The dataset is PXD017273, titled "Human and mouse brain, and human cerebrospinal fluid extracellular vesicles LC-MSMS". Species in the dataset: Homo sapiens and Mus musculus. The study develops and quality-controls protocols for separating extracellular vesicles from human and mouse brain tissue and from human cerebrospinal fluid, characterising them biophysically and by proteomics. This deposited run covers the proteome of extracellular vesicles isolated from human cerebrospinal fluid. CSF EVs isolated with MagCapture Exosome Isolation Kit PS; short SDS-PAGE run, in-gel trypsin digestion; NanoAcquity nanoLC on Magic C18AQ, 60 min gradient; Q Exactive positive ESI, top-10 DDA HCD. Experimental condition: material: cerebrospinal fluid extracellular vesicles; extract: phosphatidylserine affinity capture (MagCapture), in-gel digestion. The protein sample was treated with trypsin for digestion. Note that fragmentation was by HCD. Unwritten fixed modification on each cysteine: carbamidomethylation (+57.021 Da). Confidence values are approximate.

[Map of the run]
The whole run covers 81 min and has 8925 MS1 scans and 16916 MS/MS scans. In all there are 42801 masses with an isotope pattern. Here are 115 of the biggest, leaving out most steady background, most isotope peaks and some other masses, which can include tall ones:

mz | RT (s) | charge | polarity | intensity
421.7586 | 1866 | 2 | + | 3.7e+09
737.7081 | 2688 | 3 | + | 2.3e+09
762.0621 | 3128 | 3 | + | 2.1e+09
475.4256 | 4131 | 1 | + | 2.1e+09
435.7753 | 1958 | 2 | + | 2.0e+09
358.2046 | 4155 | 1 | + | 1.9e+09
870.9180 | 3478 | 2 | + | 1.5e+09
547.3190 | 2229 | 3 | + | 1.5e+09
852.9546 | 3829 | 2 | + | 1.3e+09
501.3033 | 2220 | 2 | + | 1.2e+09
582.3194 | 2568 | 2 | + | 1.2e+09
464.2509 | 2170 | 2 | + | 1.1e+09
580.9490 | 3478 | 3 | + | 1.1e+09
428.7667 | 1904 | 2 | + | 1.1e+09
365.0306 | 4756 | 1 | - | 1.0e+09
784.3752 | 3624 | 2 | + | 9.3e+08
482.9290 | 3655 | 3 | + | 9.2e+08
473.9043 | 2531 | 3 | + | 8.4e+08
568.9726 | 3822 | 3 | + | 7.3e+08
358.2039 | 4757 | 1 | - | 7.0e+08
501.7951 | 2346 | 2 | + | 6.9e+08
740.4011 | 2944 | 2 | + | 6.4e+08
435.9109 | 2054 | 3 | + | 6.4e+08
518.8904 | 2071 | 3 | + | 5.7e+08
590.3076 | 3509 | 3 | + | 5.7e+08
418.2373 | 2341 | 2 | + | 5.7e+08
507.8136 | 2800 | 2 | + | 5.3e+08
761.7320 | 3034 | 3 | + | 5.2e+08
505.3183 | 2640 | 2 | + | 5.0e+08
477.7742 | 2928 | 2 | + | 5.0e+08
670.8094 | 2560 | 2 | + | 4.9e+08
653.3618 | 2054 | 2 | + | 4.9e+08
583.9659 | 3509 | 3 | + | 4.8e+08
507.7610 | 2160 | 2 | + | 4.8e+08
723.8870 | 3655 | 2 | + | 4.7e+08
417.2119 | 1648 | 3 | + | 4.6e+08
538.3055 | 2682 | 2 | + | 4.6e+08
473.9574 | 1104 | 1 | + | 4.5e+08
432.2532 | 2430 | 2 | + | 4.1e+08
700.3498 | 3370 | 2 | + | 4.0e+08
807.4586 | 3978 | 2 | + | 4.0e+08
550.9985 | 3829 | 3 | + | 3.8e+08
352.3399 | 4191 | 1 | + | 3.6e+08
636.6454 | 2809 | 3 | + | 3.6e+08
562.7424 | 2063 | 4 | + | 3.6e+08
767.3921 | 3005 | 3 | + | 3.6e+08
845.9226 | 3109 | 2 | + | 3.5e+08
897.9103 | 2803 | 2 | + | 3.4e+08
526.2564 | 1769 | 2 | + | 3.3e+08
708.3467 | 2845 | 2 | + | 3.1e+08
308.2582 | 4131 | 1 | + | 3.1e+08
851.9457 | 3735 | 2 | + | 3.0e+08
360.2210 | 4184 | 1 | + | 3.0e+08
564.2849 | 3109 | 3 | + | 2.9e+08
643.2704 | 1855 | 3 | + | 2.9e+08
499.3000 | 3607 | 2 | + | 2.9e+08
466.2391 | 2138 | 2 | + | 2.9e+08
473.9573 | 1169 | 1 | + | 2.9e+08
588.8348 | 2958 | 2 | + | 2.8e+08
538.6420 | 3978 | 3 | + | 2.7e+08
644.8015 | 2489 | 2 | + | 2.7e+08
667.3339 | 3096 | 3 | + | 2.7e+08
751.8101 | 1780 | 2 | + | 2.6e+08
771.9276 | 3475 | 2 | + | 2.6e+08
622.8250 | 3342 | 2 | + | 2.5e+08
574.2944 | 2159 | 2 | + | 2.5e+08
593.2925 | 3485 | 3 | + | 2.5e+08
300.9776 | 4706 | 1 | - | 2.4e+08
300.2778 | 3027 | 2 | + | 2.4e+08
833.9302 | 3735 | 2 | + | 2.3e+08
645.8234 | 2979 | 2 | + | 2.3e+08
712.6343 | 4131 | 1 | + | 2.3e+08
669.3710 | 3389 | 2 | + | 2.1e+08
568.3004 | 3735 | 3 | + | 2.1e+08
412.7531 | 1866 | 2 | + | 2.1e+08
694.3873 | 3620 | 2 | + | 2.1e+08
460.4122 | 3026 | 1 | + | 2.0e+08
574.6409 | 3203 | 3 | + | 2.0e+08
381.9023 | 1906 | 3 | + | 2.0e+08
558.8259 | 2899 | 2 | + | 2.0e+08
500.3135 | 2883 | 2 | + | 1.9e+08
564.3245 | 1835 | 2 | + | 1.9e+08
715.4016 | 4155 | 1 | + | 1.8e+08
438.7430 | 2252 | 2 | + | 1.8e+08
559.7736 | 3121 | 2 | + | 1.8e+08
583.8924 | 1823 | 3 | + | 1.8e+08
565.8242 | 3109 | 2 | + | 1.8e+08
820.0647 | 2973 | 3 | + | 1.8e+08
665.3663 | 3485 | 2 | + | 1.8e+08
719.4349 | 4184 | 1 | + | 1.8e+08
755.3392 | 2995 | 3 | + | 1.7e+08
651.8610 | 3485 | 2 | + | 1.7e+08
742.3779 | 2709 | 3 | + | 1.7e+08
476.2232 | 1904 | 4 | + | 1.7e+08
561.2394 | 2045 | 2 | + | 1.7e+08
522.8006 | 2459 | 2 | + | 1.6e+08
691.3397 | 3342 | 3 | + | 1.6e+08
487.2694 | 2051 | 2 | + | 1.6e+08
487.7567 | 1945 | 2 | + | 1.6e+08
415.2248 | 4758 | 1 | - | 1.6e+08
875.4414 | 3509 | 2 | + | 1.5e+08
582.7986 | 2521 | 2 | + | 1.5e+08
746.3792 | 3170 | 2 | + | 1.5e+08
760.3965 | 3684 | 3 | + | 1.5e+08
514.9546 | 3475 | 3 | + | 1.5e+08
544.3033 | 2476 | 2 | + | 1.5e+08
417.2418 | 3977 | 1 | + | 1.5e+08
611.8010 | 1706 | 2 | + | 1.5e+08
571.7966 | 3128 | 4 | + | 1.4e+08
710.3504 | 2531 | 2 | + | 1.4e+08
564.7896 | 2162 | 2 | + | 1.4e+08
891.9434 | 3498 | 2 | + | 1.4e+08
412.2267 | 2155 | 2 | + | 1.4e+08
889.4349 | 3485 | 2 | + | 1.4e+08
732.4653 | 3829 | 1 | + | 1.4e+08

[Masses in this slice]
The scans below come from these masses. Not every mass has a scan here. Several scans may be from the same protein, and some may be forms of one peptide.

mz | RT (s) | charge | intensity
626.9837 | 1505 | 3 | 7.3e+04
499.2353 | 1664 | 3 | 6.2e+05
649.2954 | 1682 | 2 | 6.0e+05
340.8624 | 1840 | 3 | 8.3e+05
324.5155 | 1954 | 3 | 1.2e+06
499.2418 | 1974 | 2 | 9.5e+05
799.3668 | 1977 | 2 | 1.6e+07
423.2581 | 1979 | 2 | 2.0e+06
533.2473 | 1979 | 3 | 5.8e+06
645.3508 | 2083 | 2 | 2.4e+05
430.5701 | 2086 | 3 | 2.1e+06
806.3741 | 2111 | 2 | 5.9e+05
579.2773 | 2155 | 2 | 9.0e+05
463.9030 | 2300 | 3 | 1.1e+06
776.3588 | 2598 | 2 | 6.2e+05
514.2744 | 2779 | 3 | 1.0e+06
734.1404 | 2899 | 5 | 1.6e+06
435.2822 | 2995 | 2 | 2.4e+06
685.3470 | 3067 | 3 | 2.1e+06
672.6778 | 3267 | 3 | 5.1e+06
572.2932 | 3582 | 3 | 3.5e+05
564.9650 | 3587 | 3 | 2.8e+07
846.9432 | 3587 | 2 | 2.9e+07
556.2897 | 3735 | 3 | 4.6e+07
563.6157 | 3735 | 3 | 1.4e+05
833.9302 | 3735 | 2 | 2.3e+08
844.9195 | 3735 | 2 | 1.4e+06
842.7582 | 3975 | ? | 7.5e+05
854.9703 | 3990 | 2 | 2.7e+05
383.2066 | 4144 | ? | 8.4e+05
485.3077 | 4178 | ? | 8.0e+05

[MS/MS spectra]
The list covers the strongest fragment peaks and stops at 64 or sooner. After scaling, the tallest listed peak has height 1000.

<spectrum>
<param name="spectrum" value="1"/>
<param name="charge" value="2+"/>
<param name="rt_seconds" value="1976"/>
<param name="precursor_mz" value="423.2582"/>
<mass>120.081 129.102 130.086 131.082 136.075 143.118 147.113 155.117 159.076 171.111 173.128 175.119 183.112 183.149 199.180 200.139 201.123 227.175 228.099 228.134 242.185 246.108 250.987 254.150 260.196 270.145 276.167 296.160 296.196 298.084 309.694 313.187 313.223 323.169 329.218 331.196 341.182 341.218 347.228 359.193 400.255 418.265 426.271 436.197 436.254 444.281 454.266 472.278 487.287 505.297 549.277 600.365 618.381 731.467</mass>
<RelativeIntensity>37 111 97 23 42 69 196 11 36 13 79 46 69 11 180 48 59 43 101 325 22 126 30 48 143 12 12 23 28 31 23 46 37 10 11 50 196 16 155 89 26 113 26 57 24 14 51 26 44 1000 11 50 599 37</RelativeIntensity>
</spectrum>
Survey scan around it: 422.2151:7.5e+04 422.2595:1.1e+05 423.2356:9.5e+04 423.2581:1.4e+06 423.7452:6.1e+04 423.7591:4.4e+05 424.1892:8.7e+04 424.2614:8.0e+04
Proposed sequence: GGLISASIK
Probability: 0.99
Competing matches: none found
Source protein: Calpain-5 (CAPN5, O15484)
What each peak is: 129.102 is y1-H2O+ | 130.086 is y1-NH3+ | 131.082 is int(SA-CO) | 143.118 is int(GL-CO) | 147.113 is y1+ | 159.076 is int(SA) | 171.111 is int(GL) | 199.180 is int(LI-CO) | 200.139 is a3+ | 201.123 is y4-NH3++ | 227.175 is int(LI) | 228.099 is int(SAS-H2O) | 228.134 is b3+ | 242.185 is y2-H2O+ | 246.108 is int(SAS) | 260.196 is y2+ | 309.694 is y6++ | 313.223 is a4+ | 329.218 is y3-H2O+ | 341.218 is b4+ | 347.228 is y3+ | 359.193 is int(ISAS) | 400.255 is y4-H2O+ | 418.265 is y4+ | 487.287 is y5-H2O+ | 505.297 is y5+ | 600.365 is y6-H2O+ | 618.381 is y6+ | 731.467 is y7+

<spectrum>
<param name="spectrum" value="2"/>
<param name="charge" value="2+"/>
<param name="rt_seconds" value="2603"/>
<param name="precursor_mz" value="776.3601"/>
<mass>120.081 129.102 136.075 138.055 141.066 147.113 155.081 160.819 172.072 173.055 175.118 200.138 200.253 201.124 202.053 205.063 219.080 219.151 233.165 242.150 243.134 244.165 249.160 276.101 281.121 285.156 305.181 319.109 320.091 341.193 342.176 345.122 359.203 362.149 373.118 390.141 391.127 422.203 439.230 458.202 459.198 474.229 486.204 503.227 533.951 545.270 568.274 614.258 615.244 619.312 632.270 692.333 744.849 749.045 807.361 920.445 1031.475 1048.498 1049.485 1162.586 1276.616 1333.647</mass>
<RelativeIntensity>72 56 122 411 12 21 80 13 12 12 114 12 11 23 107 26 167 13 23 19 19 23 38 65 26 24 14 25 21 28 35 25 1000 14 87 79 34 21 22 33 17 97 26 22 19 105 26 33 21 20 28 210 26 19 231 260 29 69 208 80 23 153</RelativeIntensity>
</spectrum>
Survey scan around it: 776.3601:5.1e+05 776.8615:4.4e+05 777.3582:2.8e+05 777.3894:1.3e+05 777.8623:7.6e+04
Proposed sequence: AM(+15.99)GNLQ(+0.98)IDFADPSR
Probability: 0.99
Competing matches: none found
Source protein: Guanine nucleotide-binding protein G(i) subunit alpha-2 (GNAI2, P04899)
What each peak is: 120.081 is Imm-F | 155.081 is b2-CH4SO+ | 172.072 is int(GN) | 175.118 is y1+ | 205.063 is int(M(+15.99)G) | 219.080 is b2+ | 243.134 is int(LQ(+0.98)) | 276.101 is b3+ | 285.156 is int(GNL) | 319.109 is int(M(+15.99)GN) | 341.193 is y3-H2O+ | 342.176 is y3-NH3+ | 359.203 is y3+ | 362.149 is a4+ | 373.118 is b4-NH3+ | 390.141 is b4+ | 439.230 is b5-CH4SO+ | 474.229 is y4+ | 486.204 is b5-NH3+ | 503.227 is b5+ | 545.270 is y5+ | 568.274 is b6-CH4SO+ | 614.258 is b6-H2O+ | 615.244 is b6-NH3+ | 632.270 is b6+ | 692.333 is y6+ | 807.361 is y7+ | 920.445 is y8+ | 1031.475 is y9-H2O+ | 1049.485 is y9+ | 1276.616 is y11+ | 1333.647 is y12+

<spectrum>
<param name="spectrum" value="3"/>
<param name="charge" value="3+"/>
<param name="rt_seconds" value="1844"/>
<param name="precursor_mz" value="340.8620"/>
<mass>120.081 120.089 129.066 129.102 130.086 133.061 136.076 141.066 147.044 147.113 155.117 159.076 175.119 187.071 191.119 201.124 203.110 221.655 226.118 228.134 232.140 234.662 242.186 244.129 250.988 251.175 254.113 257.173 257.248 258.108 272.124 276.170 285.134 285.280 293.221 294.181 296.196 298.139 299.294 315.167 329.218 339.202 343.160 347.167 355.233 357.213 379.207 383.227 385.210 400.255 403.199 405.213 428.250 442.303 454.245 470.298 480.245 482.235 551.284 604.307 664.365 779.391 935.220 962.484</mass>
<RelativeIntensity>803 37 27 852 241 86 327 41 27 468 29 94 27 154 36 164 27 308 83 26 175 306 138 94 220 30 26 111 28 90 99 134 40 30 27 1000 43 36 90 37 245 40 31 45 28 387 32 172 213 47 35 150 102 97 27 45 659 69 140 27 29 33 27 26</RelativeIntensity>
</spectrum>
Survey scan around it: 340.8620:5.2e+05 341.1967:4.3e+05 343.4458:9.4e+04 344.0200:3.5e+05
Proposed sequence: LKDIAGEFK
Probability: 0.99
Competing matches: none found
Source protein: Atlastin-3 (ATL3, Q6DD88)
What each peak is: 120.081 is Imm-F | 129.066 is int(AG) | 129.102 is y1-H2O+ | 130.086 is y1-NH3+ | 147.113 is y1+ | 159.076 is int(GE-CO) | 187.071 is int(GE) | 203.110 is y3-H2O++ | 242.186 is b2+ | 244.129 is int(KD) | 258.108 is int(AGE) | 276.170 is y2-H2O+ | 294.181 is y2+ | 329.218 is a3+ | 339.202 is b3-H2O+ | 357.213 is b3+ | 405.213 is y3-H2O+ | 428.250 is int(KDIA) | 442.303 is a4+ | 454.245 is y8++ | 470.298 is b4+ | 480.245 is y4+ | 551.284 is y5+ | 664.365 is y6+ | 779.391 is y7+

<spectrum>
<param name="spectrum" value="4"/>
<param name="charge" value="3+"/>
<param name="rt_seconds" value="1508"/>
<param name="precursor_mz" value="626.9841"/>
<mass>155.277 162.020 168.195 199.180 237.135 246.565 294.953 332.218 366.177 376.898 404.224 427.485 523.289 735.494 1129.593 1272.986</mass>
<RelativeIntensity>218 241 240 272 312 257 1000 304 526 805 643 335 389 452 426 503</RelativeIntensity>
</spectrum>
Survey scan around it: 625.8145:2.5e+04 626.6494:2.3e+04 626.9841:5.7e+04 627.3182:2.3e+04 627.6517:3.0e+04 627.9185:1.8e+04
Proposed sequence: not identified

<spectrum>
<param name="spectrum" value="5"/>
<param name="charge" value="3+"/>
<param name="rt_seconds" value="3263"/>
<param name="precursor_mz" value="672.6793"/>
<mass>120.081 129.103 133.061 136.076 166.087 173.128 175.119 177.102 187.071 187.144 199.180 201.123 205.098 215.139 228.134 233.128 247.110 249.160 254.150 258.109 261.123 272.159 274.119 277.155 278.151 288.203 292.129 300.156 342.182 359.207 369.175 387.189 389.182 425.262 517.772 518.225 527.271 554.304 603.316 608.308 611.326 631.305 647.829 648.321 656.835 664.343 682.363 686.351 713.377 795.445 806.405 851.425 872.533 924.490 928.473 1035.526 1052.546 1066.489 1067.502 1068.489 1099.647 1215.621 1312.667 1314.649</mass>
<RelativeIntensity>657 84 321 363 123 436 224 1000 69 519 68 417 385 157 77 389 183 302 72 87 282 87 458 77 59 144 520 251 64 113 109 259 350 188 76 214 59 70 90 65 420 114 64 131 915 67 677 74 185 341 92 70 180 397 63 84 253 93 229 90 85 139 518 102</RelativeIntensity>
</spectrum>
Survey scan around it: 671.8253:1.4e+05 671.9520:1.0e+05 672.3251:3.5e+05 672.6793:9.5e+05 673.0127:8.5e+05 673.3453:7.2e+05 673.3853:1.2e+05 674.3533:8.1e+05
Proposed sequence: GFSLADIPYQEIAGEHLR
Probability: 0.99
Competing matches: none found
Source protein: Glypican-6 (GPC6, Q9Y625)
What each peak is: 120.081 is Imm-F | 136.076 is Imm-Y | 173.128 is int(SL-CO) | 175.119 is y1+ | 177.102 is a2+ | 187.071 is int(AD) | 201.123 is int(SL) | 205.098 is b2+ | 233.128 is int(PY-CO) | 254.150 is int(SLA-H2O) | 258.109 is int(QE) | 261.123 is int(PY) | 272.159 is int(SLA) | 274.119 is b3-H2O+ | 288.203 is y2+ | 292.129 is b3+ | 300.156 is int(LAD) | 387.189 is int(SLAD) | 389.182 is int(PYQ) | 425.262 is y3+ | 517.772 is y9-H2O++ | 518.225 is int(PYQE) | 554.304 is y4+ | 608.308 is y10++ | 611.326 is y5+ | 631.305 is int(PYQEI) | 647.829 is y11-H2O++ | 648.321 is y11-NH3++ | 656.835 is y11++ | 682.363 is y6+ | 686.351 is b7-H2O+ | 713.377 is y12++ | 795.445 is y7+ | 806.405 is y14++ | 924.490 is y8+ | 1035.526 is y9-NH3+ | 1052.546 is y9+ | 1215.621 is y10+ | 1312.667 is y11+

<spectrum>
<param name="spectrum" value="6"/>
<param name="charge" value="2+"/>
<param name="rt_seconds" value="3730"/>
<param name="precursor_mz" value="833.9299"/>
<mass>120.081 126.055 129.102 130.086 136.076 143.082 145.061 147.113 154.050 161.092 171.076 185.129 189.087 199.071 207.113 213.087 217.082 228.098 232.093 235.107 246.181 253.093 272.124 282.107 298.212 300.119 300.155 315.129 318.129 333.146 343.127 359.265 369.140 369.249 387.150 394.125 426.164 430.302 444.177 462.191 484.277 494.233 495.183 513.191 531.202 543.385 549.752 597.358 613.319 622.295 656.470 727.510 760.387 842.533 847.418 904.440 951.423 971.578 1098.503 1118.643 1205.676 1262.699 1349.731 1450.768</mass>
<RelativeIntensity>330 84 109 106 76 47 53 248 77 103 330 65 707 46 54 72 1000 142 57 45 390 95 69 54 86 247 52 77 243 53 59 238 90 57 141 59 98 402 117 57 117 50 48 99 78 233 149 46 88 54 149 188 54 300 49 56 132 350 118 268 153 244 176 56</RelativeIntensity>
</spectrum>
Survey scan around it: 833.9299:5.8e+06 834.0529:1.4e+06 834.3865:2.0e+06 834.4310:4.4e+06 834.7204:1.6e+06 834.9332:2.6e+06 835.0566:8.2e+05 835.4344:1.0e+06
Proposed sequence: SETSGSFEDALLAIVK
Probability: 0.99
Competing matches: none found
Source protein: Annexin A4 (ANXA4, P09525)
What each peak is: 120.081 is Imm-F | 129.102 is y1-H2O+ | 130.086 is y1-NH3+ | 145.061 is int(SG) | 147.113 is y1+ | 185.129 is int(AL) | 189.087 is a2+ | 199.071 is b2-H2O+ | 207.113 is int(SF-CO) | 217.082 is b2+ | 232.093 is int(SGS) | 235.107 is int(SF) | 246.181 is y2+ | 298.212 is int(ALL) | 300.119 is b3-H2O+ | 300.155 is int(DAL) | 318.129 is b3+ | 359.265 is y3+ | 369.249 is int(ALLA) | 387.150 is b4-H2O+ | 430.302 is y4+ | 531.202 is b6-H2O+ | 543.385 is y5+ | 656.470 is y6+ | 727.510 is y7+ | 842.533 is y8+ | 971.578 is y9+ | 1118.643 is y10+ | 1205.676 is y11+ | 1262.699 is y12+ | 1349.731 is y13+ | 1450.768 is y14+

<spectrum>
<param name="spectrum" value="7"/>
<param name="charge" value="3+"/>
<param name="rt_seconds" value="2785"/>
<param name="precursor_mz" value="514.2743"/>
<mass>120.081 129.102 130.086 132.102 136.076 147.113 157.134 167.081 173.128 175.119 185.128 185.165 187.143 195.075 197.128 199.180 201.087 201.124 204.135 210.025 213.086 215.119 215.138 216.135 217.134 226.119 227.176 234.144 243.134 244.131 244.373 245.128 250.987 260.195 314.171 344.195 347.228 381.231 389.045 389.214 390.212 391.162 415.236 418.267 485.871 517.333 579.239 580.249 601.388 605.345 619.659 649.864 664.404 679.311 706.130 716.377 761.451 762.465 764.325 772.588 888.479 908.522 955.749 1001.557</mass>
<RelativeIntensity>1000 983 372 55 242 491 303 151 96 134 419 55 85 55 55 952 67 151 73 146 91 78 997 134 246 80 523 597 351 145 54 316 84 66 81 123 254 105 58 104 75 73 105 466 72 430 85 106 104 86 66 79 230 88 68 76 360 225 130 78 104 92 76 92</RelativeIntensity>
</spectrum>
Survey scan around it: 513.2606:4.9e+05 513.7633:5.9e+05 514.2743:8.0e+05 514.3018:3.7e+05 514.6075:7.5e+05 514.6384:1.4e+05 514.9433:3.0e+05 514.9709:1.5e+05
Proposed sequence: LEM(+15.99)DKFPFVALSK
Probability: 0.99
Competing matches: none found
Source protein: Alkaline phosphatase, tissue-nonspecific isozyme (ALPL, P05186)
What each peak is: 120.081 is Imm-F | 129.102 is y1-H2O+ | 130.086 is y1-NH3+ | 147.113 is y1+ | 157.134 is int(AL-CO) | 185.128 is int(AL) | 201.124 is y4-NH3++ | 215.138 is a2+ | 216.135 is y2-H2O+ | 217.134 is int(FP-CO) | 234.144 is y2+ | 243.134 is b2+ | 244.131 is int(DK) | 245.128 is int(FP) | 344.195 is int(PFV) | 347.228 is y3+ | 381.231 is y7++ | 391.162 is int(M(+15.99)DK) | 415.236 is int(PFVA) | 418.267 is y4+ | 517.333 is y5+ | 664.404 is y6+ | 761.451 is y7+ | 908.522 is y8+

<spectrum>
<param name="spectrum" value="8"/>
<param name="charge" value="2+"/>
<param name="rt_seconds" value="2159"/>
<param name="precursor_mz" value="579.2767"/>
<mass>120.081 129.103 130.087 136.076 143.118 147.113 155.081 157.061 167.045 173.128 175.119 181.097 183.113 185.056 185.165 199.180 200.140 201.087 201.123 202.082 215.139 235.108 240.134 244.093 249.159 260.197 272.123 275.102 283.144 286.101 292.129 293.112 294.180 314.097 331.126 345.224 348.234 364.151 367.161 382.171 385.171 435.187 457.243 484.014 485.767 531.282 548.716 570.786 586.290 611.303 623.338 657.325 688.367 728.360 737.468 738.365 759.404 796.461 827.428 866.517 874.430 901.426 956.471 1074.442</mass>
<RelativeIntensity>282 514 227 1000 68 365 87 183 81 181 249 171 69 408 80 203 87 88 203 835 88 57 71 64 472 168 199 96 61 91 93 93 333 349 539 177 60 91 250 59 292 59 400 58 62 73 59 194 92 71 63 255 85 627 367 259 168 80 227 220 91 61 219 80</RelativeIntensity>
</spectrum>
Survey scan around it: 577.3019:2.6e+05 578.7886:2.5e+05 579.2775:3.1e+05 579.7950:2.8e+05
Proposed sequence: SNEVAAEYFK
Probability: 0.99
Competing matches: none found
Source protein: Solute carrier family 13 member 4 (SLC13A4, Q9UKG4)
What each peak is: 120.081 is Imm-F | 129.103 is y1-H2O+ | 130.087 is y1-NH3+ | 136.076 is Imm-Y | 147.113 is y1+ | 185.056 is b2-NH3+ | 201.087 is int(AE) | 202.082 is b2+ | 244.093 is int(NE) | 272.123 is int(AAE) | 275.102 is int(EY-H2O) | 293.112 is int(EY) | 294.180 is y2+ | 314.097 is b3-NH3+ | 331.126 is b3+ | 364.151 is int(AEY) | 435.187 is int(AAEY) | 457.243 is y3+ | 586.290 is y4+ | 657.325 is y5+ | 728.360 is y6+ | 827.428 is y7+ | 956.471 is y8+

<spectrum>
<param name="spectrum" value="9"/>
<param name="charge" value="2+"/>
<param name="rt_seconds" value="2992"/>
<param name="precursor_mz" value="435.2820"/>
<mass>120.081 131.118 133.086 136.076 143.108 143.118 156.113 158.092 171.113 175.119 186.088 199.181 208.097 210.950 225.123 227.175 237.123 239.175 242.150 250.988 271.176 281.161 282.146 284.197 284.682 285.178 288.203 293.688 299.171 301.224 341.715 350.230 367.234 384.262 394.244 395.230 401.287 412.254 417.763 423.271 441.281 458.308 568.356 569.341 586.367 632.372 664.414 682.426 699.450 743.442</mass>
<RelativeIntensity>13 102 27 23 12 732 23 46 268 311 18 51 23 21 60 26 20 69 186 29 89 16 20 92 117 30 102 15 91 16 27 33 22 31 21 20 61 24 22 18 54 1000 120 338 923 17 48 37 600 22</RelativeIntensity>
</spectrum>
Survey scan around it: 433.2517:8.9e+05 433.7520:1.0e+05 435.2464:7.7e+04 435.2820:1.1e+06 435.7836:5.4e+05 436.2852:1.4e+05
Proposed sequence: GLLQGLLR
Probability: 0.99
Competing matches: none found
Source protein: Solute carrier family 13 member 4 (SLC13A4, Q9UKG4)
What each peak is: 143.118 is a2+ | 158.092 is y1-NH3+ | 171.113 is b2+ | 175.119 is y1+ | 186.088 is int(QG) | 199.181 is int(LL-CO) | 227.175 is int(LL) | 242.150 is int(LQ) | 271.176 is y2-NH3+ | 284.197 is b3+ | 288.203 is y2+ | 293.688 is y5++ | 299.171 is int(LQG) | 341.715 is y6-NH3++ | 350.230 is y6++ | 384.262 is y3-NH3+ | 394.244 is b4-H2O+ | 395.230 is b4-NH3+ | 401.287 is y3+ | 412.254 is b4+ | 441.281 is y4-NH3+ | 458.308 is y4+ | 569.341 is y5-NH3+ | 586.367 is y5+ | 682.426 is y6-NH3+ | 699.450 is y6+

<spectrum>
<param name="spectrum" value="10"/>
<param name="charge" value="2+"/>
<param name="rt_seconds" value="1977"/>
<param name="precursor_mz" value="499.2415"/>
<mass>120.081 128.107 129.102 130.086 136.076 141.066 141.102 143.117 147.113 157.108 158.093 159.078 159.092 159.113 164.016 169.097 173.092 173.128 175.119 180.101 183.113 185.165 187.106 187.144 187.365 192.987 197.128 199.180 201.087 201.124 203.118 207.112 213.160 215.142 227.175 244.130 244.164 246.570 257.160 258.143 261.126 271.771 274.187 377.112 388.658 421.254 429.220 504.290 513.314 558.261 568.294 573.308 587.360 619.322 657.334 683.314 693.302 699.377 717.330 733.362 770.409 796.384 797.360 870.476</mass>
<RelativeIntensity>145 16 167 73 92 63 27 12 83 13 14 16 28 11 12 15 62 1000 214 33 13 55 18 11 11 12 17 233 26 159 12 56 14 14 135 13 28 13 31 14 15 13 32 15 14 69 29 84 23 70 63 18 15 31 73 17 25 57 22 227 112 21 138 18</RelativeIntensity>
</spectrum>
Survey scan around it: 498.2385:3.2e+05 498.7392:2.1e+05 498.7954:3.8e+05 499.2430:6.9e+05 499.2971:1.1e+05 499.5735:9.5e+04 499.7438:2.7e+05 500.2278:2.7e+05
Proposed sequence: SLNDM(+15.99)FVR
Probability: 0.99
Competing matches: none found
Source protein: Glypican-6 (GPC6, Q9Y625)
What each peak is: 120.081 is Imm-F | 157.108 is y1-H2O+ | 158.093 is y1-NH3+ | 173.128 is a2+ | 175.119 is y1+ | 183.113 is b2-H2O+ | 201.124 is b2+ | 257.160 is y2-NH3+ | 274.187 is y2+ | 377.112 is int(NDM(+15.99)) | 421.254 is y3+ | 504.290 is y4-CH4SO+ | 568.294 is y4+ | 619.322 is y5-CH4SO+ | 683.314 is y5+ | 733.362 is y6-CH4SO+ | 797.360 is y6+

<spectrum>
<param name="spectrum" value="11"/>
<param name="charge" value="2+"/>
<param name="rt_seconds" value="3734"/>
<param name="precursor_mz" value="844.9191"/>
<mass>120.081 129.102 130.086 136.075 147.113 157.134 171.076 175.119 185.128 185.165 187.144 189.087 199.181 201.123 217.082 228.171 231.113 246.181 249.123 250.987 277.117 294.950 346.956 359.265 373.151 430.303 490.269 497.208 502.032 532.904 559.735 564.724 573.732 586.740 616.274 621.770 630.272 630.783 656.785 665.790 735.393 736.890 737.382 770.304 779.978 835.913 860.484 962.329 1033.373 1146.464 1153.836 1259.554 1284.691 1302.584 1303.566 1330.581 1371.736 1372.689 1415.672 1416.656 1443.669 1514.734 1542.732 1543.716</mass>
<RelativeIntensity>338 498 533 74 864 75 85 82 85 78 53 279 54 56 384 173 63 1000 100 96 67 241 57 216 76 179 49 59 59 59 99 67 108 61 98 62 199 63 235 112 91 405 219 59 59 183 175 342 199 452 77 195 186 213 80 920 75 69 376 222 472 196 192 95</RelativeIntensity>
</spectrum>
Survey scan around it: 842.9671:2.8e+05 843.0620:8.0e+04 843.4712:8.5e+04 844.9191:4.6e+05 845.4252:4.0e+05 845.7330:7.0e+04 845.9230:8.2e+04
Relative to scan 6, the neutral mass is about 21.98 Da heavier. Shared peaks include that scan's b2+, y1+, y2+, y3+ and y4+. Moved by the same mass: that scan's y12+ to 1284.691, y13+ to 1371.736.
Proposed sequence: SETSGSFEDALLAIVK, carrying a sodium ion in place of a proton (+21.982 Da) at an undetermined site
Probability: 0.90
Competing matches: none found
Source protein: Annexin A4 (ANXA4, P09525)
What each peak is: 120.081 is Imm-F | 129.102 is y1-H2O+ | 130.086 is y1-NH3+ | 147.113 is y1+ | 157.134 is int(AL-CO) | 185.128 is int(AL) | 189.087 is a2+ | 217.082 is b2+ | 228.171 is y2-H2O+ | 246.181 is y2+ | 359.265 is y3+ | 430.303 is y4+ | 736.890 is y14++ | 835.913 is parent-H2O++ | 962.329 is b9+ | 1033.373 is b10+ | 1146.464 is b11+ | 1259.554 is b12+ | 1284.691 is y12+ | 1302.584 is a13+ | 1330.581 is b13+ | 1371.736 is y13+ | 1415.672 is a14+ | 1443.669 is b14+ | 1514.734 is a15+ | 1542.732 is b15+

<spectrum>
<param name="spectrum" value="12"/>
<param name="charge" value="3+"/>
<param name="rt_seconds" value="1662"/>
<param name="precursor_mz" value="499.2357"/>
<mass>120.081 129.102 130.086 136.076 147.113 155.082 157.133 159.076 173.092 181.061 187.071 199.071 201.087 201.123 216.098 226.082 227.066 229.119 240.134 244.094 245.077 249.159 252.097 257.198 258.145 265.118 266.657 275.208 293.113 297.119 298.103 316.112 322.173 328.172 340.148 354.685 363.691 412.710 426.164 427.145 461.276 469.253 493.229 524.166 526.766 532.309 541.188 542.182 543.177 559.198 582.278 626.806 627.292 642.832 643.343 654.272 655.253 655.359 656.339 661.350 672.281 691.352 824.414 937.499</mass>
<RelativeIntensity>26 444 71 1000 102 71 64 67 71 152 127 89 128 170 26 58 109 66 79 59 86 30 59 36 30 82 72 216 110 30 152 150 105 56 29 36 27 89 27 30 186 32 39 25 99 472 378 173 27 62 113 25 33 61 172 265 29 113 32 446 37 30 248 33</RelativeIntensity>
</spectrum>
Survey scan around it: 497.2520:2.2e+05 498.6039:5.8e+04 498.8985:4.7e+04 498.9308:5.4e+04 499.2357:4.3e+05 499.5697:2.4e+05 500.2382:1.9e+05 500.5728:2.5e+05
Proposed sequence: QDAQ(+0.98)DLYEAGEKK
Probability: 0.95
Competing matches: none found
Source protein: Annexin A4 (ANXA4, P09525)
What each peak is: 129.102 is y1-H2O+ | 130.086 is y1-NH3+ | 136.076 is Imm-Y | 147.113 is y1+ | 159.076 is int(DA-CO) | 173.092 is int(AQ(+0.98)-CO) | 187.071 is int(DA) | 201.087 is int(AQ(+0.98)) | 201.123 is int(DL-CO) | 216.098 is a2+ | 226.082 is b2-H2O+ | 227.066 is b2-NH3+ | 229.119 is int(DL) | 244.094 is b2+ | 245.077 is int(Q(+0.98)D) | 257.198 is y2-H2O+ | 258.145 is y5-NH3++ | 265.118 is int(YE-CO) | 266.657 is y5++ | 275.208 is y2+ | 293.113 is int(YE) | 297.119 is b3-H2O+ | 298.103 is b3-NH3+ | 316.112 is int(DAQ(+0.98)) | 322.173 is y6-H2O++ | 412.710 is y7++ | 426.164 is b4-H2O+ | 427.145 is b4-NH3+ | 461.276 is y4+ | 469.253 is y8++ | 493.229 is parent-H2O+++ | 526.766 is y9++ | 532.309 is y5+ | 541.188 is b5-H2O+ | 559.198 is b5+ | 582.278 is y10-H2O++ | 626.806 is y11++ | 643.343 is y6-H2O+ | 654.272 is b6-H2O+ | 655.253 is b6-NH3+ | 661.350 is y6+ | 672.281 is b6+ | 824.414 is y7+ | 937.499 is y8+

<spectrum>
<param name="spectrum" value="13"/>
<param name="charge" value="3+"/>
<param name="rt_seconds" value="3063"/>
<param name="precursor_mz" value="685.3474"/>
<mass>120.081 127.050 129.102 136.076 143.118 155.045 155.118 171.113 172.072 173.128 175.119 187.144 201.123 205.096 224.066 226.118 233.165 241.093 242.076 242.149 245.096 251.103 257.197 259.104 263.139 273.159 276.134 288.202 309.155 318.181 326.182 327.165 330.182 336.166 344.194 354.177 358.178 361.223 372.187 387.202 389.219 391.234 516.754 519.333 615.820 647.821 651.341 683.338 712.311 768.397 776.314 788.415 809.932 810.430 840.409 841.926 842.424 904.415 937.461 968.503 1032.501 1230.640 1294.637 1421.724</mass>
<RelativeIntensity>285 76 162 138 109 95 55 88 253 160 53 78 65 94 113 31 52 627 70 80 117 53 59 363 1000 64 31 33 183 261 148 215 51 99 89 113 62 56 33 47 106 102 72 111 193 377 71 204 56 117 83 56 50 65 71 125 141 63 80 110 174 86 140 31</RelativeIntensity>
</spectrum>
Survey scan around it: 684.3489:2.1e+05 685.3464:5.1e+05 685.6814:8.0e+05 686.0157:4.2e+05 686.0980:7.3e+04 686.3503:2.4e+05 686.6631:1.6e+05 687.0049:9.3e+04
Proposed sequence: GNSIFGLAPM(+15.99)LSDTDKKPF
Probability: 0.99
Competing matches: none found
Source protein: Alkaline phosphatase, tissue-nonspecific isozyme (ALPL, P05186)
What each peak is: 120.081 is Imm-F | 143.118 is int(GL-CO) | 155.045 is b2-NH3+ | 171.113 is int(GL) | 172.072 is b2+ | 173.128 is int(SI-CO) | 201.123 is int(SI) | 205.096 is int(FG) | 241.093 is b3-H2O+ | 242.076 is b3-NH3+ | 242.149 is int(GLA) | 245.096 is int(PM(+15.99)) | 257.197 is int(KK) | 259.104 is b3+ | 263.139 is y2+ | 318.181 is int(IFG) | 344.194 is a4+ | 354.177 is b4-H2O+ | 358.178 is int(PM(+15.99)L) | 372.187 is b4+ | 389.219 is int(FGLA) | 391.234 is y3+ | 519.333 is y4+ | 615.820 is y11-CH4SO++ | 647.821 is y11++ | 651.341 is y12-CH4SO++ | 683.338 is y12++ | 768.397 is y14++ | 809.932 is y15-CH4SO++ | 810.430 is y15-CH4SO++ 13C | 841.926 is y15++ | 842.424 is y15++ 13C | 937.461 is y8+ | 1230.640 is y11-CH4SO+ | 1294.637 is y11+

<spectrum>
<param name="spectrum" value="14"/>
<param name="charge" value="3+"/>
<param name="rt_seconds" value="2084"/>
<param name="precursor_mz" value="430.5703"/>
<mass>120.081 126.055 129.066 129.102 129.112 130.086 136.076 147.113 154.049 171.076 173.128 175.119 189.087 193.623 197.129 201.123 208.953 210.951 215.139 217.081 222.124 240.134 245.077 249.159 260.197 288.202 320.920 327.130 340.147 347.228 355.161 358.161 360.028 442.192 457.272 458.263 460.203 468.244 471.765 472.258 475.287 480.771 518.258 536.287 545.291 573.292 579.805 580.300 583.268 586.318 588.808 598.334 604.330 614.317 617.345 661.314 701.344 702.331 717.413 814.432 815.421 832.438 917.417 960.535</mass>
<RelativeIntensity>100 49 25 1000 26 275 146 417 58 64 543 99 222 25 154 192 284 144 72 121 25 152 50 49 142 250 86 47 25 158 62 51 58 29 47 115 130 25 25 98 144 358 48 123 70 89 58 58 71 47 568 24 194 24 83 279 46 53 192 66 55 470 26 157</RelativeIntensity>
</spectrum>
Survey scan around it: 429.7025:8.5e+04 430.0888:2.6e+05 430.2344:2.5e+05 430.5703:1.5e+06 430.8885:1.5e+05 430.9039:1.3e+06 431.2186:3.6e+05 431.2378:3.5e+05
Proposed sequence: ISQ(+0.98)KDIEQSIK
Probability: 0.99
Competing matches: none found
Source protein: Annexin A4 (ANXA4, P09525)
What each peak is: 129.102 is y1-H2O+ | 130.086 is y1-NH3+ | 147.113 is y1+ | 173.128 is a2+ | 189.087 is int(SQ(+0.98)-CO) | 201.123 is b2+ | 217.081 is int(SQ(+0.98)) | 260.197 is y2+ | 340.147 is int(DIE-H2O) | 347.228 is y3+ | 358.161 is int(DIE) | 457.272 is y4-H2O+ | 458.263 is b4+ | 460.203 is int(SQ(+0.98)KD) | 471.765 is y8-H2O++ | 472.258 is y8-NH3++ | 475.287 is y4+ | 480.771 is y8++ | 536.287 is y9-H2O++ | 545.291 is y9++ | 573.292 is b5+ | 579.805 is y10-H2O++ | 580.300 is y10-NH3++ | 586.318 is y5-H2O+ | 588.808 is y10++ | 604.330 is y5+ | 717.413 is y6+ | 814.432 is y7-H2O+ | 815.421 is b7+ | 832.438 is y7+ | 960.535 is y8+

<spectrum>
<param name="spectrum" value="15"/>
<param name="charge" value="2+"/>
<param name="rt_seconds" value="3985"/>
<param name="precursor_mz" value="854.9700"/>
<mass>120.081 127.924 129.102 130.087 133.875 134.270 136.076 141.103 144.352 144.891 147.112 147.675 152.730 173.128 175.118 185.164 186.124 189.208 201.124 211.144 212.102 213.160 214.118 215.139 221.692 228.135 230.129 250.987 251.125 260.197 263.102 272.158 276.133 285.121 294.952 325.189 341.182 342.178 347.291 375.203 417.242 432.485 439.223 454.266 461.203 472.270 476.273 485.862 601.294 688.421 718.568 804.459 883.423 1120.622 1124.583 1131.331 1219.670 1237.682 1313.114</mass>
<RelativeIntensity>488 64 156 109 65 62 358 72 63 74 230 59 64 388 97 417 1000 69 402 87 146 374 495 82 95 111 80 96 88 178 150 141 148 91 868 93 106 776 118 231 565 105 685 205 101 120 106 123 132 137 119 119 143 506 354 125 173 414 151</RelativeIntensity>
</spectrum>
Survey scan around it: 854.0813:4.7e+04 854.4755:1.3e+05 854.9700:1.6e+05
Proposed sequence: SLTGLLSSFVEVESIK
Probability: 0.80
Competing matches: none found
Source protein: E3 ubiquitin-protein ligase UBR4 (UBR4, Q5T4S7), if the peptide is right
What each peak is: 120.081 is Imm-F | 129.102 is y1-H2O+ | 130.087 is y1-NH3+ | 147.112 is y1+ | 173.128 is a2+ | 201.124 is b2+ | 260.197 is y2+ | 272.158 is int(LTG) | 341.182 is b4-H2O+ | 454.266 is b5-H2O+ | 472.270 is b5+ | 476.273 is y4+ | 1124.583 is y10+ | 1219.670 is y11-H2O+ | 1237.682 is y11+

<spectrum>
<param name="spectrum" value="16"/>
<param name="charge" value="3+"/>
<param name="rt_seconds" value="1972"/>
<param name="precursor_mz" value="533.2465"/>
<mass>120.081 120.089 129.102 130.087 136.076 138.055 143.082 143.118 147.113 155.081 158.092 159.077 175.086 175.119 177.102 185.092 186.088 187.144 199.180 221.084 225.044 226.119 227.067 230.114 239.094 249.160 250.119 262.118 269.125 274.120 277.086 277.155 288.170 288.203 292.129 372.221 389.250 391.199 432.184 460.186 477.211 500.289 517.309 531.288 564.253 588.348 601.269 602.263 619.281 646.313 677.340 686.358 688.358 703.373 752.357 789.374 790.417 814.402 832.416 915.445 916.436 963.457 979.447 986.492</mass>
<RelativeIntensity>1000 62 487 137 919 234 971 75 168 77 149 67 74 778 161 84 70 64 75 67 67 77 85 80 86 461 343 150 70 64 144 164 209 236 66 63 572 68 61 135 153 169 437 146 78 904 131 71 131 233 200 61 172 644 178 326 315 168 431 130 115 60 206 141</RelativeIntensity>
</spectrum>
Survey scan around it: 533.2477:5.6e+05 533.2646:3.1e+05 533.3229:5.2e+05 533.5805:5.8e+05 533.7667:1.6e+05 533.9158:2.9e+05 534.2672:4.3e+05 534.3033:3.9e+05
Proposed sequence: AASGFNAM(+15.99)EDAQTLR
Probability: 0.99
Competing matches: none found
Source protein: Annexin A4 (ANXA4, P09525)
What each peak is: 120.081 is Imm-F | 143.082 is b2+ | 158.092 is y1-NH3+ | 159.077 is int(AS) | 175.119 is y1+ | 186.088 is int(NA) | 230.114 is b3+ | 262.118 is int(FN) | 269.125 is b4-H2O+ | 274.120 is int(SGF-H2O) | 277.086 is int(M(+15.99)E) | 288.203 is y2+ | 292.129 is int(SGF) | 372.221 is y3-NH3+ | 389.250 is y3+ | 500.289 is y4-NH3+ | 517.309 is y4+ | 588.348 is y5+ | 601.269 is b7-H2O+ | 602.263 is b7-NH3+ | 619.281 is b7+ | 703.373 is y6+ | 814.402 is y7-H2O+ | 832.416 is y7+ | 979.447 is y8+ | 986.492 is y9-CH4SO+

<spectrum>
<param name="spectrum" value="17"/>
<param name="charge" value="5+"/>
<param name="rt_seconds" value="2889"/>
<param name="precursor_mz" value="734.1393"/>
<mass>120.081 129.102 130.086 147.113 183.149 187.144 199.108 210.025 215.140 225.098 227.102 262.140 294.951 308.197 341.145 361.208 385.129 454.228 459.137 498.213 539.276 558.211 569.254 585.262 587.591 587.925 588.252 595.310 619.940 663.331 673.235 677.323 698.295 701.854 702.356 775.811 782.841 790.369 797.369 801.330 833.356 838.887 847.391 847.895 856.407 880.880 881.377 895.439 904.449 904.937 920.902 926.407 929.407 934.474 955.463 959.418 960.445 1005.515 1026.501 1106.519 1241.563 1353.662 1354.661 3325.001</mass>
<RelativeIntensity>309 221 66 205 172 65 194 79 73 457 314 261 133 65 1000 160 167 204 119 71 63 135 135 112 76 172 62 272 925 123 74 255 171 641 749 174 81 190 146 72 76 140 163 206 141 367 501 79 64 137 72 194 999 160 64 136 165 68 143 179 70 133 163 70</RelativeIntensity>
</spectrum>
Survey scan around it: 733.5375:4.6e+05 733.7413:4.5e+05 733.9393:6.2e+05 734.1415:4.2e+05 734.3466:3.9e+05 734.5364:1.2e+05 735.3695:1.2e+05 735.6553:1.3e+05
Proposed sequence: no peptide assigned

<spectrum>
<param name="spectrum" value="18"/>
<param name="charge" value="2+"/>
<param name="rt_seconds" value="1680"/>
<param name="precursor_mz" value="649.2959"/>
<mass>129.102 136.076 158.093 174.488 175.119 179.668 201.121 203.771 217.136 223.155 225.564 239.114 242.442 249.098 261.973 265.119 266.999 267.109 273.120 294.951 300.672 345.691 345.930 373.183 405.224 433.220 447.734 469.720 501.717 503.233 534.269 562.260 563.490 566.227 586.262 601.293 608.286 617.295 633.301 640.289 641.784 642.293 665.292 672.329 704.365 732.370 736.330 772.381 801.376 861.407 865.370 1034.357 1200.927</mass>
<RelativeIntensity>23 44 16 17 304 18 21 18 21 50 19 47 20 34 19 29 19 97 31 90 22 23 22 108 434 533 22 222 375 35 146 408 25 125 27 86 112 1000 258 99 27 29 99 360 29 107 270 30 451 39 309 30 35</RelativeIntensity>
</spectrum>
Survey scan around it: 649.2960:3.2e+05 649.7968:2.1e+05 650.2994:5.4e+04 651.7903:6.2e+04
Proposed sequence: (-17.03)-QALHEAVEM(+15.99)DR
Probability: 0.99
Competing matches: none found
Source protein: Alkaline phosphatase, tissue-nonspecific isozyme (ALPL, P05186)
What each peak is: 158.093 is y1-NH3+ | 175.119 is y1+ | 239.114 is int(HE-CO) | 249.098 is int(HE-H2O) | 267.109 is int(HE) | 273.120 is y2-NH3+ | 373.183 is y3-CH4SO+ | 405.224 is a4+ | 433.220 is b4+ | 469.720 is y8-CH4SO++ | 501.717 is y8++ | 534.269 is a5+ | 562.260 is b5+ | 566.227 is y4+ | 601.293 is y5-CH4SO+ | 617.295 is parent-CH4SO++ | 633.301 is b6+ | 640.289 is parent-H2O++ | 665.292 is y5+ | 672.329 is y6-CH4SO+ | 732.370 is b7+ | 736.330 is y6+ | 801.376 is y7-CH4SO+ | 861.407 is b8+ | 865.370 is y7+

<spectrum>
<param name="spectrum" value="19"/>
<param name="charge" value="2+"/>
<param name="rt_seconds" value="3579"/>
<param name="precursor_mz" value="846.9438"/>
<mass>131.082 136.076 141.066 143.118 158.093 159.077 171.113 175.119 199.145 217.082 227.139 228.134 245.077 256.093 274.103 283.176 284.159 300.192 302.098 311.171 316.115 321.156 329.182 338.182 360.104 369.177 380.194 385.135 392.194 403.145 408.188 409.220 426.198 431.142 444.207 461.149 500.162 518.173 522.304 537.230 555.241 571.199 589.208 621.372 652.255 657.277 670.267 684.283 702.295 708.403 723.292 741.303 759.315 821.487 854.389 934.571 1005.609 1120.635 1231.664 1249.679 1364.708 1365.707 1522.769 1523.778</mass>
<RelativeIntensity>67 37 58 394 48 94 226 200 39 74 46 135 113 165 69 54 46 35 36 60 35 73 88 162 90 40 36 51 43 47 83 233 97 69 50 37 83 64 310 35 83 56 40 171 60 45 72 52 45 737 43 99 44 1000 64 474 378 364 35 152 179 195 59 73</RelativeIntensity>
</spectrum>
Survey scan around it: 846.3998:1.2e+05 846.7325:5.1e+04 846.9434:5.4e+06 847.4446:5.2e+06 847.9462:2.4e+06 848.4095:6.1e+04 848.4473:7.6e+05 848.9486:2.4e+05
Proposed sequence: GLGTDEDAIISVLAYR
Probability: 0.99
Competing matches: none found
Source protein: Annexin A4 (ANXA4, P09525)
What each peak is: 131.082 is int(GT-CO) | 136.076 is Imm-Y | 141.066 is int(GT-H2O) | 143.118 is a2+ | 158.093 is y1-NH3+ | 159.077 is int(GT) | 171.113 is b2+ | 175.119 is y1+ | 217.082 is int(TD) | 228.134 is b3+ | 245.077 is int(DE) | 256.093 is int(GTD-H2O) | 274.103 is int(GTD) | 300.192 is int(ISV) | 311.171 is b4-H2O+ | 316.115 is int(EDA) | 321.156 is y2-NH3+ | 329.182 is b4+ | 338.182 is y2+ | 360.104 is int(DED) | 392.194 is y3-NH3+ | 403.145 is int(GTDE) | 409.220 is y3+ | 426.198 is b5-H2O+ | 431.142 is int(DEDA) | 444.207 is b5+ | 461.149 is int(TDED) | 522.304 is y4+ | 555.241 is b6-H2O+ | 621.372 is y5+ | 670.267 is b7-H2O+ | 708.403 is y6+ | 741.303 is b8-H2O+ | 759.315 is b8+ | 821.487 is y7+ | 854.389 is b9-H2O+ | 934.571 is y8+ | 1005.609 is y9+ | 1120.635 is y10+ | 1231.664 is y11-H2O+ | 1249.679 is y11+ | 1364.708 is y12+ | 1365.707 is y12+ 13C | 1522.769 is y14+ | 1523.778 is y14+ 13C

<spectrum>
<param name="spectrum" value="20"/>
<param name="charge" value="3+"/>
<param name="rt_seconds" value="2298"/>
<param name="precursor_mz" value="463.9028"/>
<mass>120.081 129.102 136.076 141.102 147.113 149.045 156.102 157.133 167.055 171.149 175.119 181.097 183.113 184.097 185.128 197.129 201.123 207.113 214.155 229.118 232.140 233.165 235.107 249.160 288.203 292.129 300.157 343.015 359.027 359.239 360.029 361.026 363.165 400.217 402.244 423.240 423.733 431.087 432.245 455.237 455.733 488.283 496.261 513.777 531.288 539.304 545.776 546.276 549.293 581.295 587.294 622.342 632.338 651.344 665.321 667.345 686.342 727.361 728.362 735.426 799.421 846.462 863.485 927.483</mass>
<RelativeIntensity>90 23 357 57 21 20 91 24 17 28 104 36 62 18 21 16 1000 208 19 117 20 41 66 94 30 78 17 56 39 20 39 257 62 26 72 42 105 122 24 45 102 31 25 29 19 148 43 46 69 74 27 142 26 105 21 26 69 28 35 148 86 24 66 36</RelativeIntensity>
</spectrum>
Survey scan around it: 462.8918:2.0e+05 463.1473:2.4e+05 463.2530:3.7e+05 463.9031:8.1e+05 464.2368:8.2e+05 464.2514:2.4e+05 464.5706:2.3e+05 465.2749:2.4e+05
Proposed sequence: DIAYQLM(+15.99)HNIR
Probability: 0.99
Competing matches: none found
Source protein: Alkaline phosphatase, tissue-nonspecific isozyme (ALPL, P05186)
What each peak is: 136.076 is Imm-Y | 157.133 is int(IA-CO) | 175.119 is y1+ | 185.128 is int(IA) | 201.123 is a2+ | 207.113 is int(AY-CO) | 229.118 is b2+ | 235.107 is int(AY) | 288.203 is y2+ | 292.129 is int(YQ) | 300.157 is b3+ | 363.165 is int(AYQ) | 400.217 is y6++ | 402.244 is y3+ | 455.733 is y7-NH3++ | 513.777 is y8-CH4SO++ | 539.304 is y4+ | 545.776 is y8++ | 546.276 is y8++ 13C | 549.293 is y9-CH4SO++ | 581.295 is y9++ | 622.342 is y5-CH4SO+ | 686.342 is y5+ | 735.426 is y6-CH4SO+ | 799.421 is y6+ | 863.485 is y7-CH4SO+ | 927.483 is y7+

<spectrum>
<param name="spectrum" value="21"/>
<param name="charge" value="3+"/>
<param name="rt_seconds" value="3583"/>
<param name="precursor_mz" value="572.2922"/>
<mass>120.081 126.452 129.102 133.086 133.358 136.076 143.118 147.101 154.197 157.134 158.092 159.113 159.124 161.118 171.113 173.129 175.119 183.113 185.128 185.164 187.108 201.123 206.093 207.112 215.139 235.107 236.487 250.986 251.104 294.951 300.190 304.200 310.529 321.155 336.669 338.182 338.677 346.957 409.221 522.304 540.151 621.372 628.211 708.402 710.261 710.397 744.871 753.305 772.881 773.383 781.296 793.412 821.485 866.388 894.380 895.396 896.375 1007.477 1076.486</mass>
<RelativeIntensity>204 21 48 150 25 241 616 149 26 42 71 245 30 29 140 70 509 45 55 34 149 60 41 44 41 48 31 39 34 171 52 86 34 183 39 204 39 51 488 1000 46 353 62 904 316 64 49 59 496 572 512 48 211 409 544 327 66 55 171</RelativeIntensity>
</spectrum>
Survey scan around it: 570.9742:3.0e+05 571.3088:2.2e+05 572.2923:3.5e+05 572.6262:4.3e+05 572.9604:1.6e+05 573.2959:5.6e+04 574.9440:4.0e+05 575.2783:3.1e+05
Against scan 19, the neutral mass is about 21.98 Da heavier. Shared peaks include that scan's b2+, y1+, y2+, y3+, y4+, y5+, y6+ and y7+. Moved by the same mass: scan 19's b8+ to 781.296.
Proposed sequence: GLGTDEDAIISVLAYR with a sodium ion in place of a proton (+21.982 Da); the site is not settled
Probability: 0.90
Competing matches: none found
Source protein: Annexin A4 (ANXA4, P09525)
What each peak is: 136.076 is Imm-Y | 143.118 is a2+ | 157.134 is int(AI-CO) | 158.092 is y1-NH3+ | 159.113 is int(SV-CO) | 171.113 is b2+ | 173.129 is int(IS-CO) | 175.119 is y1+ | 183.113 is int(IS-H2O) | 185.128 is int(AI) | 187.108 is int(SV) | 201.123 is int(IS) | 207.112 is int(AY-CO) | 235.107 is int(AY) | 300.190 is int(ISV) | 321.155 is y2-NH3+ | 338.182 is y2+ | 409.221 is y3+ | 522.304 is y4+ | 621.372 is y5+ | 708.402 is y6+ | 710.261 is b7+ | 753.305 is a8+ | 772.881 is y14++ | 773.383 is y14++ 13C | 781.296 is b8+ | 821.485 is y7+ | 866.388 is a9+ | 894.380 is b9+ | 1076.486 is b11-H2O+

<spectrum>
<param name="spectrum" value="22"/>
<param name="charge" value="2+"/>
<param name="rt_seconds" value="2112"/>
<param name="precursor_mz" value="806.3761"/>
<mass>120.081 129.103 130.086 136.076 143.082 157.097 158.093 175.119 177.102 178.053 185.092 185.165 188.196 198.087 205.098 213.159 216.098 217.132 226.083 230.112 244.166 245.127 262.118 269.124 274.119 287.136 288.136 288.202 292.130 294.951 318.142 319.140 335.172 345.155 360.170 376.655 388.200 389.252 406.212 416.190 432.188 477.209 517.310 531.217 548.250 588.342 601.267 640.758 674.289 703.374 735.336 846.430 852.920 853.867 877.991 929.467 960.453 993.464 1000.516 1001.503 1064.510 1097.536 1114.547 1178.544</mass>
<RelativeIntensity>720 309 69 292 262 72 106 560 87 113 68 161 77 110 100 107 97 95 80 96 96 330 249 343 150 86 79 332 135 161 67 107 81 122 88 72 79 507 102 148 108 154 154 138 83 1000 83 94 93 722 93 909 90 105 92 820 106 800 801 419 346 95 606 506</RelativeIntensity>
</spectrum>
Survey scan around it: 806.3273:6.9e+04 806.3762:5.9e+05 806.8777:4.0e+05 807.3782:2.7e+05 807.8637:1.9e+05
Against scan 16, the neutral mass is about 14.02 Da heavier. Shared peaks include that scan's b2+, b3+, y1+, y2+, y3+, y4+, y5+ and y6+. Shifted by that mass: scan 16's y7+ to 846.430, y8+ to 993.464.
Proposed sequence: AASGFNAM(+15.99)E(+14.02)DAQTLR
Probability: 0.90
Competing matches: none found
Source protein: Annexin A4 (ANXA4, P09525)
What each peak is: 120.081 is Imm-F | 143.082 is b2+ | 158.093 is y1-NH3+ | 175.119 is y1+ | 177.102 is int(GF-CO) | 198.087 is int(ASG-H2O) | 205.098 is int(GF) | 216.098 is int(ASG) | 230.112 is b3+ | 262.118 is int(FN) | 269.124 is b4-H2O+ | 274.119 is int(SGF-H2O) | 287.136 is b4+ | 288.202 is y2+ | 292.130 is int(SGF) | 319.140 is int(GFN) | 389.252 is y3+ | 416.190 is b5-H2O+ | 517.310 is y4+ | 531.217 is b6-NH3+ | 548.250 is b6+ | 588.342 is y5+ | 601.267 is b7-H2O+ | 703.374 is y6+ | 735.336 is y13++ | 846.430 is y7+ | 929.467 is y8-CH4SO+ | 993.464 is y8+ | 1064.510 is y9+ | 1114.547 is y10-CH4SO+ | 1178.544 is y10+

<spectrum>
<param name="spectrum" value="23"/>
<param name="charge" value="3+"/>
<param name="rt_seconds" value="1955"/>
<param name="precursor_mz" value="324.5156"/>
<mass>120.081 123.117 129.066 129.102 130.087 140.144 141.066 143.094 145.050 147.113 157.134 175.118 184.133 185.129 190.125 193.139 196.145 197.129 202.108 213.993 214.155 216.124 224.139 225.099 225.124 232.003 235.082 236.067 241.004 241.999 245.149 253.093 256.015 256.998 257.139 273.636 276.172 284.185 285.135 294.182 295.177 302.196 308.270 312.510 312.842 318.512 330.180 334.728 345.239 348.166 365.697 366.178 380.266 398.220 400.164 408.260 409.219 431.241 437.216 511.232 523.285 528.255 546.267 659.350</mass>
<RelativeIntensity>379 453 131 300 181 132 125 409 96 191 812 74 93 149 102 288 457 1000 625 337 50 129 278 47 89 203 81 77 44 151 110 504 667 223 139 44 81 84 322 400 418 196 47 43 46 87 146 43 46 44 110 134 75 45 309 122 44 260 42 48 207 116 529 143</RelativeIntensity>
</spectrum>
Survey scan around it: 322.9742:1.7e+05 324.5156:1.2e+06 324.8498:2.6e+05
Proposed sequence: QLALDHFK
Probability: 0.99
Competing matches: none found
Source protein: Atlastin-3 (ATL3, Q6DD88)
What each peak is: 120.081 is Imm-F | 129.102 is y1-H2O+ | 130.087 is y1-NH3+ | 147.113 is y1+ | 214.155 is a2+ | 216.124 is y3++ | 224.139 is b2-H2O+ | 225.124 is b2-NH3+ | 273.636 is y4++ | 276.172 is y2-H2O+ | 294.182 is y2+ | 295.177 is b3-H2O+ | 318.512 is parent-H2O+++ | 330.180 is y5++ | 365.697 is y6++ | 366.178 is int(LDH) | 400.164 is int(DHF) | 408.260 is b4-H2O+ | 431.241 is y3+ | 437.216 is int(ALDH) | 523.285 is b5-H2O+ | 528.255 is y4-H2O+ | 546.267 is y4+ | 659.350 is y5+

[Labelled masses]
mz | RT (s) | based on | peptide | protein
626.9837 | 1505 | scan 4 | no label | -
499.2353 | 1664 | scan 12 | QDAQ(+0.98)DLYEAGEKK | ANXA4
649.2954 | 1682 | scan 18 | (-17.03)-QALHEAVEM(+15.99)DR | ALPL
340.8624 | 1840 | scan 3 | LKDIAGEFK | ATL3
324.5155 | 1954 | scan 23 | QLALDHFK | ATL3
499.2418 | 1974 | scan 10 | SLNDM(+15.99)FVR | GPC6
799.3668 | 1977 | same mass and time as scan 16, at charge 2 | AASGFNAM(+15.99)EDAQTLR | ANXA4
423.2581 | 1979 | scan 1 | GGLISASIK | CAPN5
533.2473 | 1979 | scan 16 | AASGFNAM(+15.99)EDAQTLR | ANXA4
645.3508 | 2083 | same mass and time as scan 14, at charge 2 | ISQ(+0.98)KDIEQSIK | ANXA4
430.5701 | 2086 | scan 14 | ISQ(+0.98)KDIEQSIK | ANXA4
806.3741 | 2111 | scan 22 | AASGFNAM(+15.99)E(+14.02)DAQTLR | ANXA4
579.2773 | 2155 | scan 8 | SNEVAAEYFK | SLC13A4
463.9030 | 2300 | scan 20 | DIAYQLM(+15.99)HNIR | ALPL
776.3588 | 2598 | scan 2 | AM(+15.99)GNLQ(+0.98)IDFADPSR | GNAI2
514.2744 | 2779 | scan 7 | LEM(+15.99)DKFPFVALSK | ALPL
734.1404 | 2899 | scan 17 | no label | -
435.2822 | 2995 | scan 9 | GLLQGLLR | SLC13A4
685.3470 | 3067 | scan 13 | GNSIFGLAPM(+15.99)LSDTDKKPF | ALPL
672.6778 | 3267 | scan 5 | GFSLADIPYQEIAGEHLR | GPC6
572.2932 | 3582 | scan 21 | GLGTDEDAIISVLAYR plus a sodium ion in place of a proton (+21.982 Da), site not determined | ANXA4
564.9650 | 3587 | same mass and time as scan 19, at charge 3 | GLGTDEDAIISVLAYR | ANXA4
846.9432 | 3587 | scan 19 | GLGTDEDAIISVLAYR | ANXA4
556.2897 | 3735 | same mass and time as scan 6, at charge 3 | SETSGSFEDALLAIVK | ANXA4
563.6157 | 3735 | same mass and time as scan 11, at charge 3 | SETSGSFEDALLAIVK with a sodium ion in place of a proton (+21.982 Da); the site is not settled | ANXA4
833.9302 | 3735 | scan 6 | SETSGSFEDALLAIVK | ANXA4
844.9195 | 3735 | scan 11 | SETSGSFEDALLAIVK with a sodium ion in place of a proton (+21.982 Da); the site is not settled | ANXA4
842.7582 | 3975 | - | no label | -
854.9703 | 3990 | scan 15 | SLTGLLSSFVEVESIK (uncertain) | UBR4, if the peptide is right
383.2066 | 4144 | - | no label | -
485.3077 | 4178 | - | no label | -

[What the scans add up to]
- Scans 3 and 23: 2 peptides of Atlastin-3 (ATL3, Q6DD88). These scans cover residues 282-290 and 392-399 of its 541 residues.
- Scans 5 and 10: 2 peptides of Glypican-6 (GPC6, Q9Y625). These scans cover residues 41-58 and 119-126 of its 555 residues.
- Scans 6, 11, 12, 14, 16, 19, 21 and 22: 5 peptides of Annexin A4 (ANXA4, P09525). These scans cover residues 10-24, 29-44, 173-185 and 215-241 of its 319 residues.
- Scans 7, 13, 18 and 20: 4 peptides of Alkaline phosphatase, tissue-nonspecific isozyme (ALPL, P05186). These scans cover residues 87-99, 203-213, 347-357 and 392-410 of its 524 residues.
- Scans 8 and 9: 2 peptides of Solute carrier family 13 member 4 (SLC13A4, Q9UKG4). These scans cover residues 2-9 and 74-83 of its 626 residues.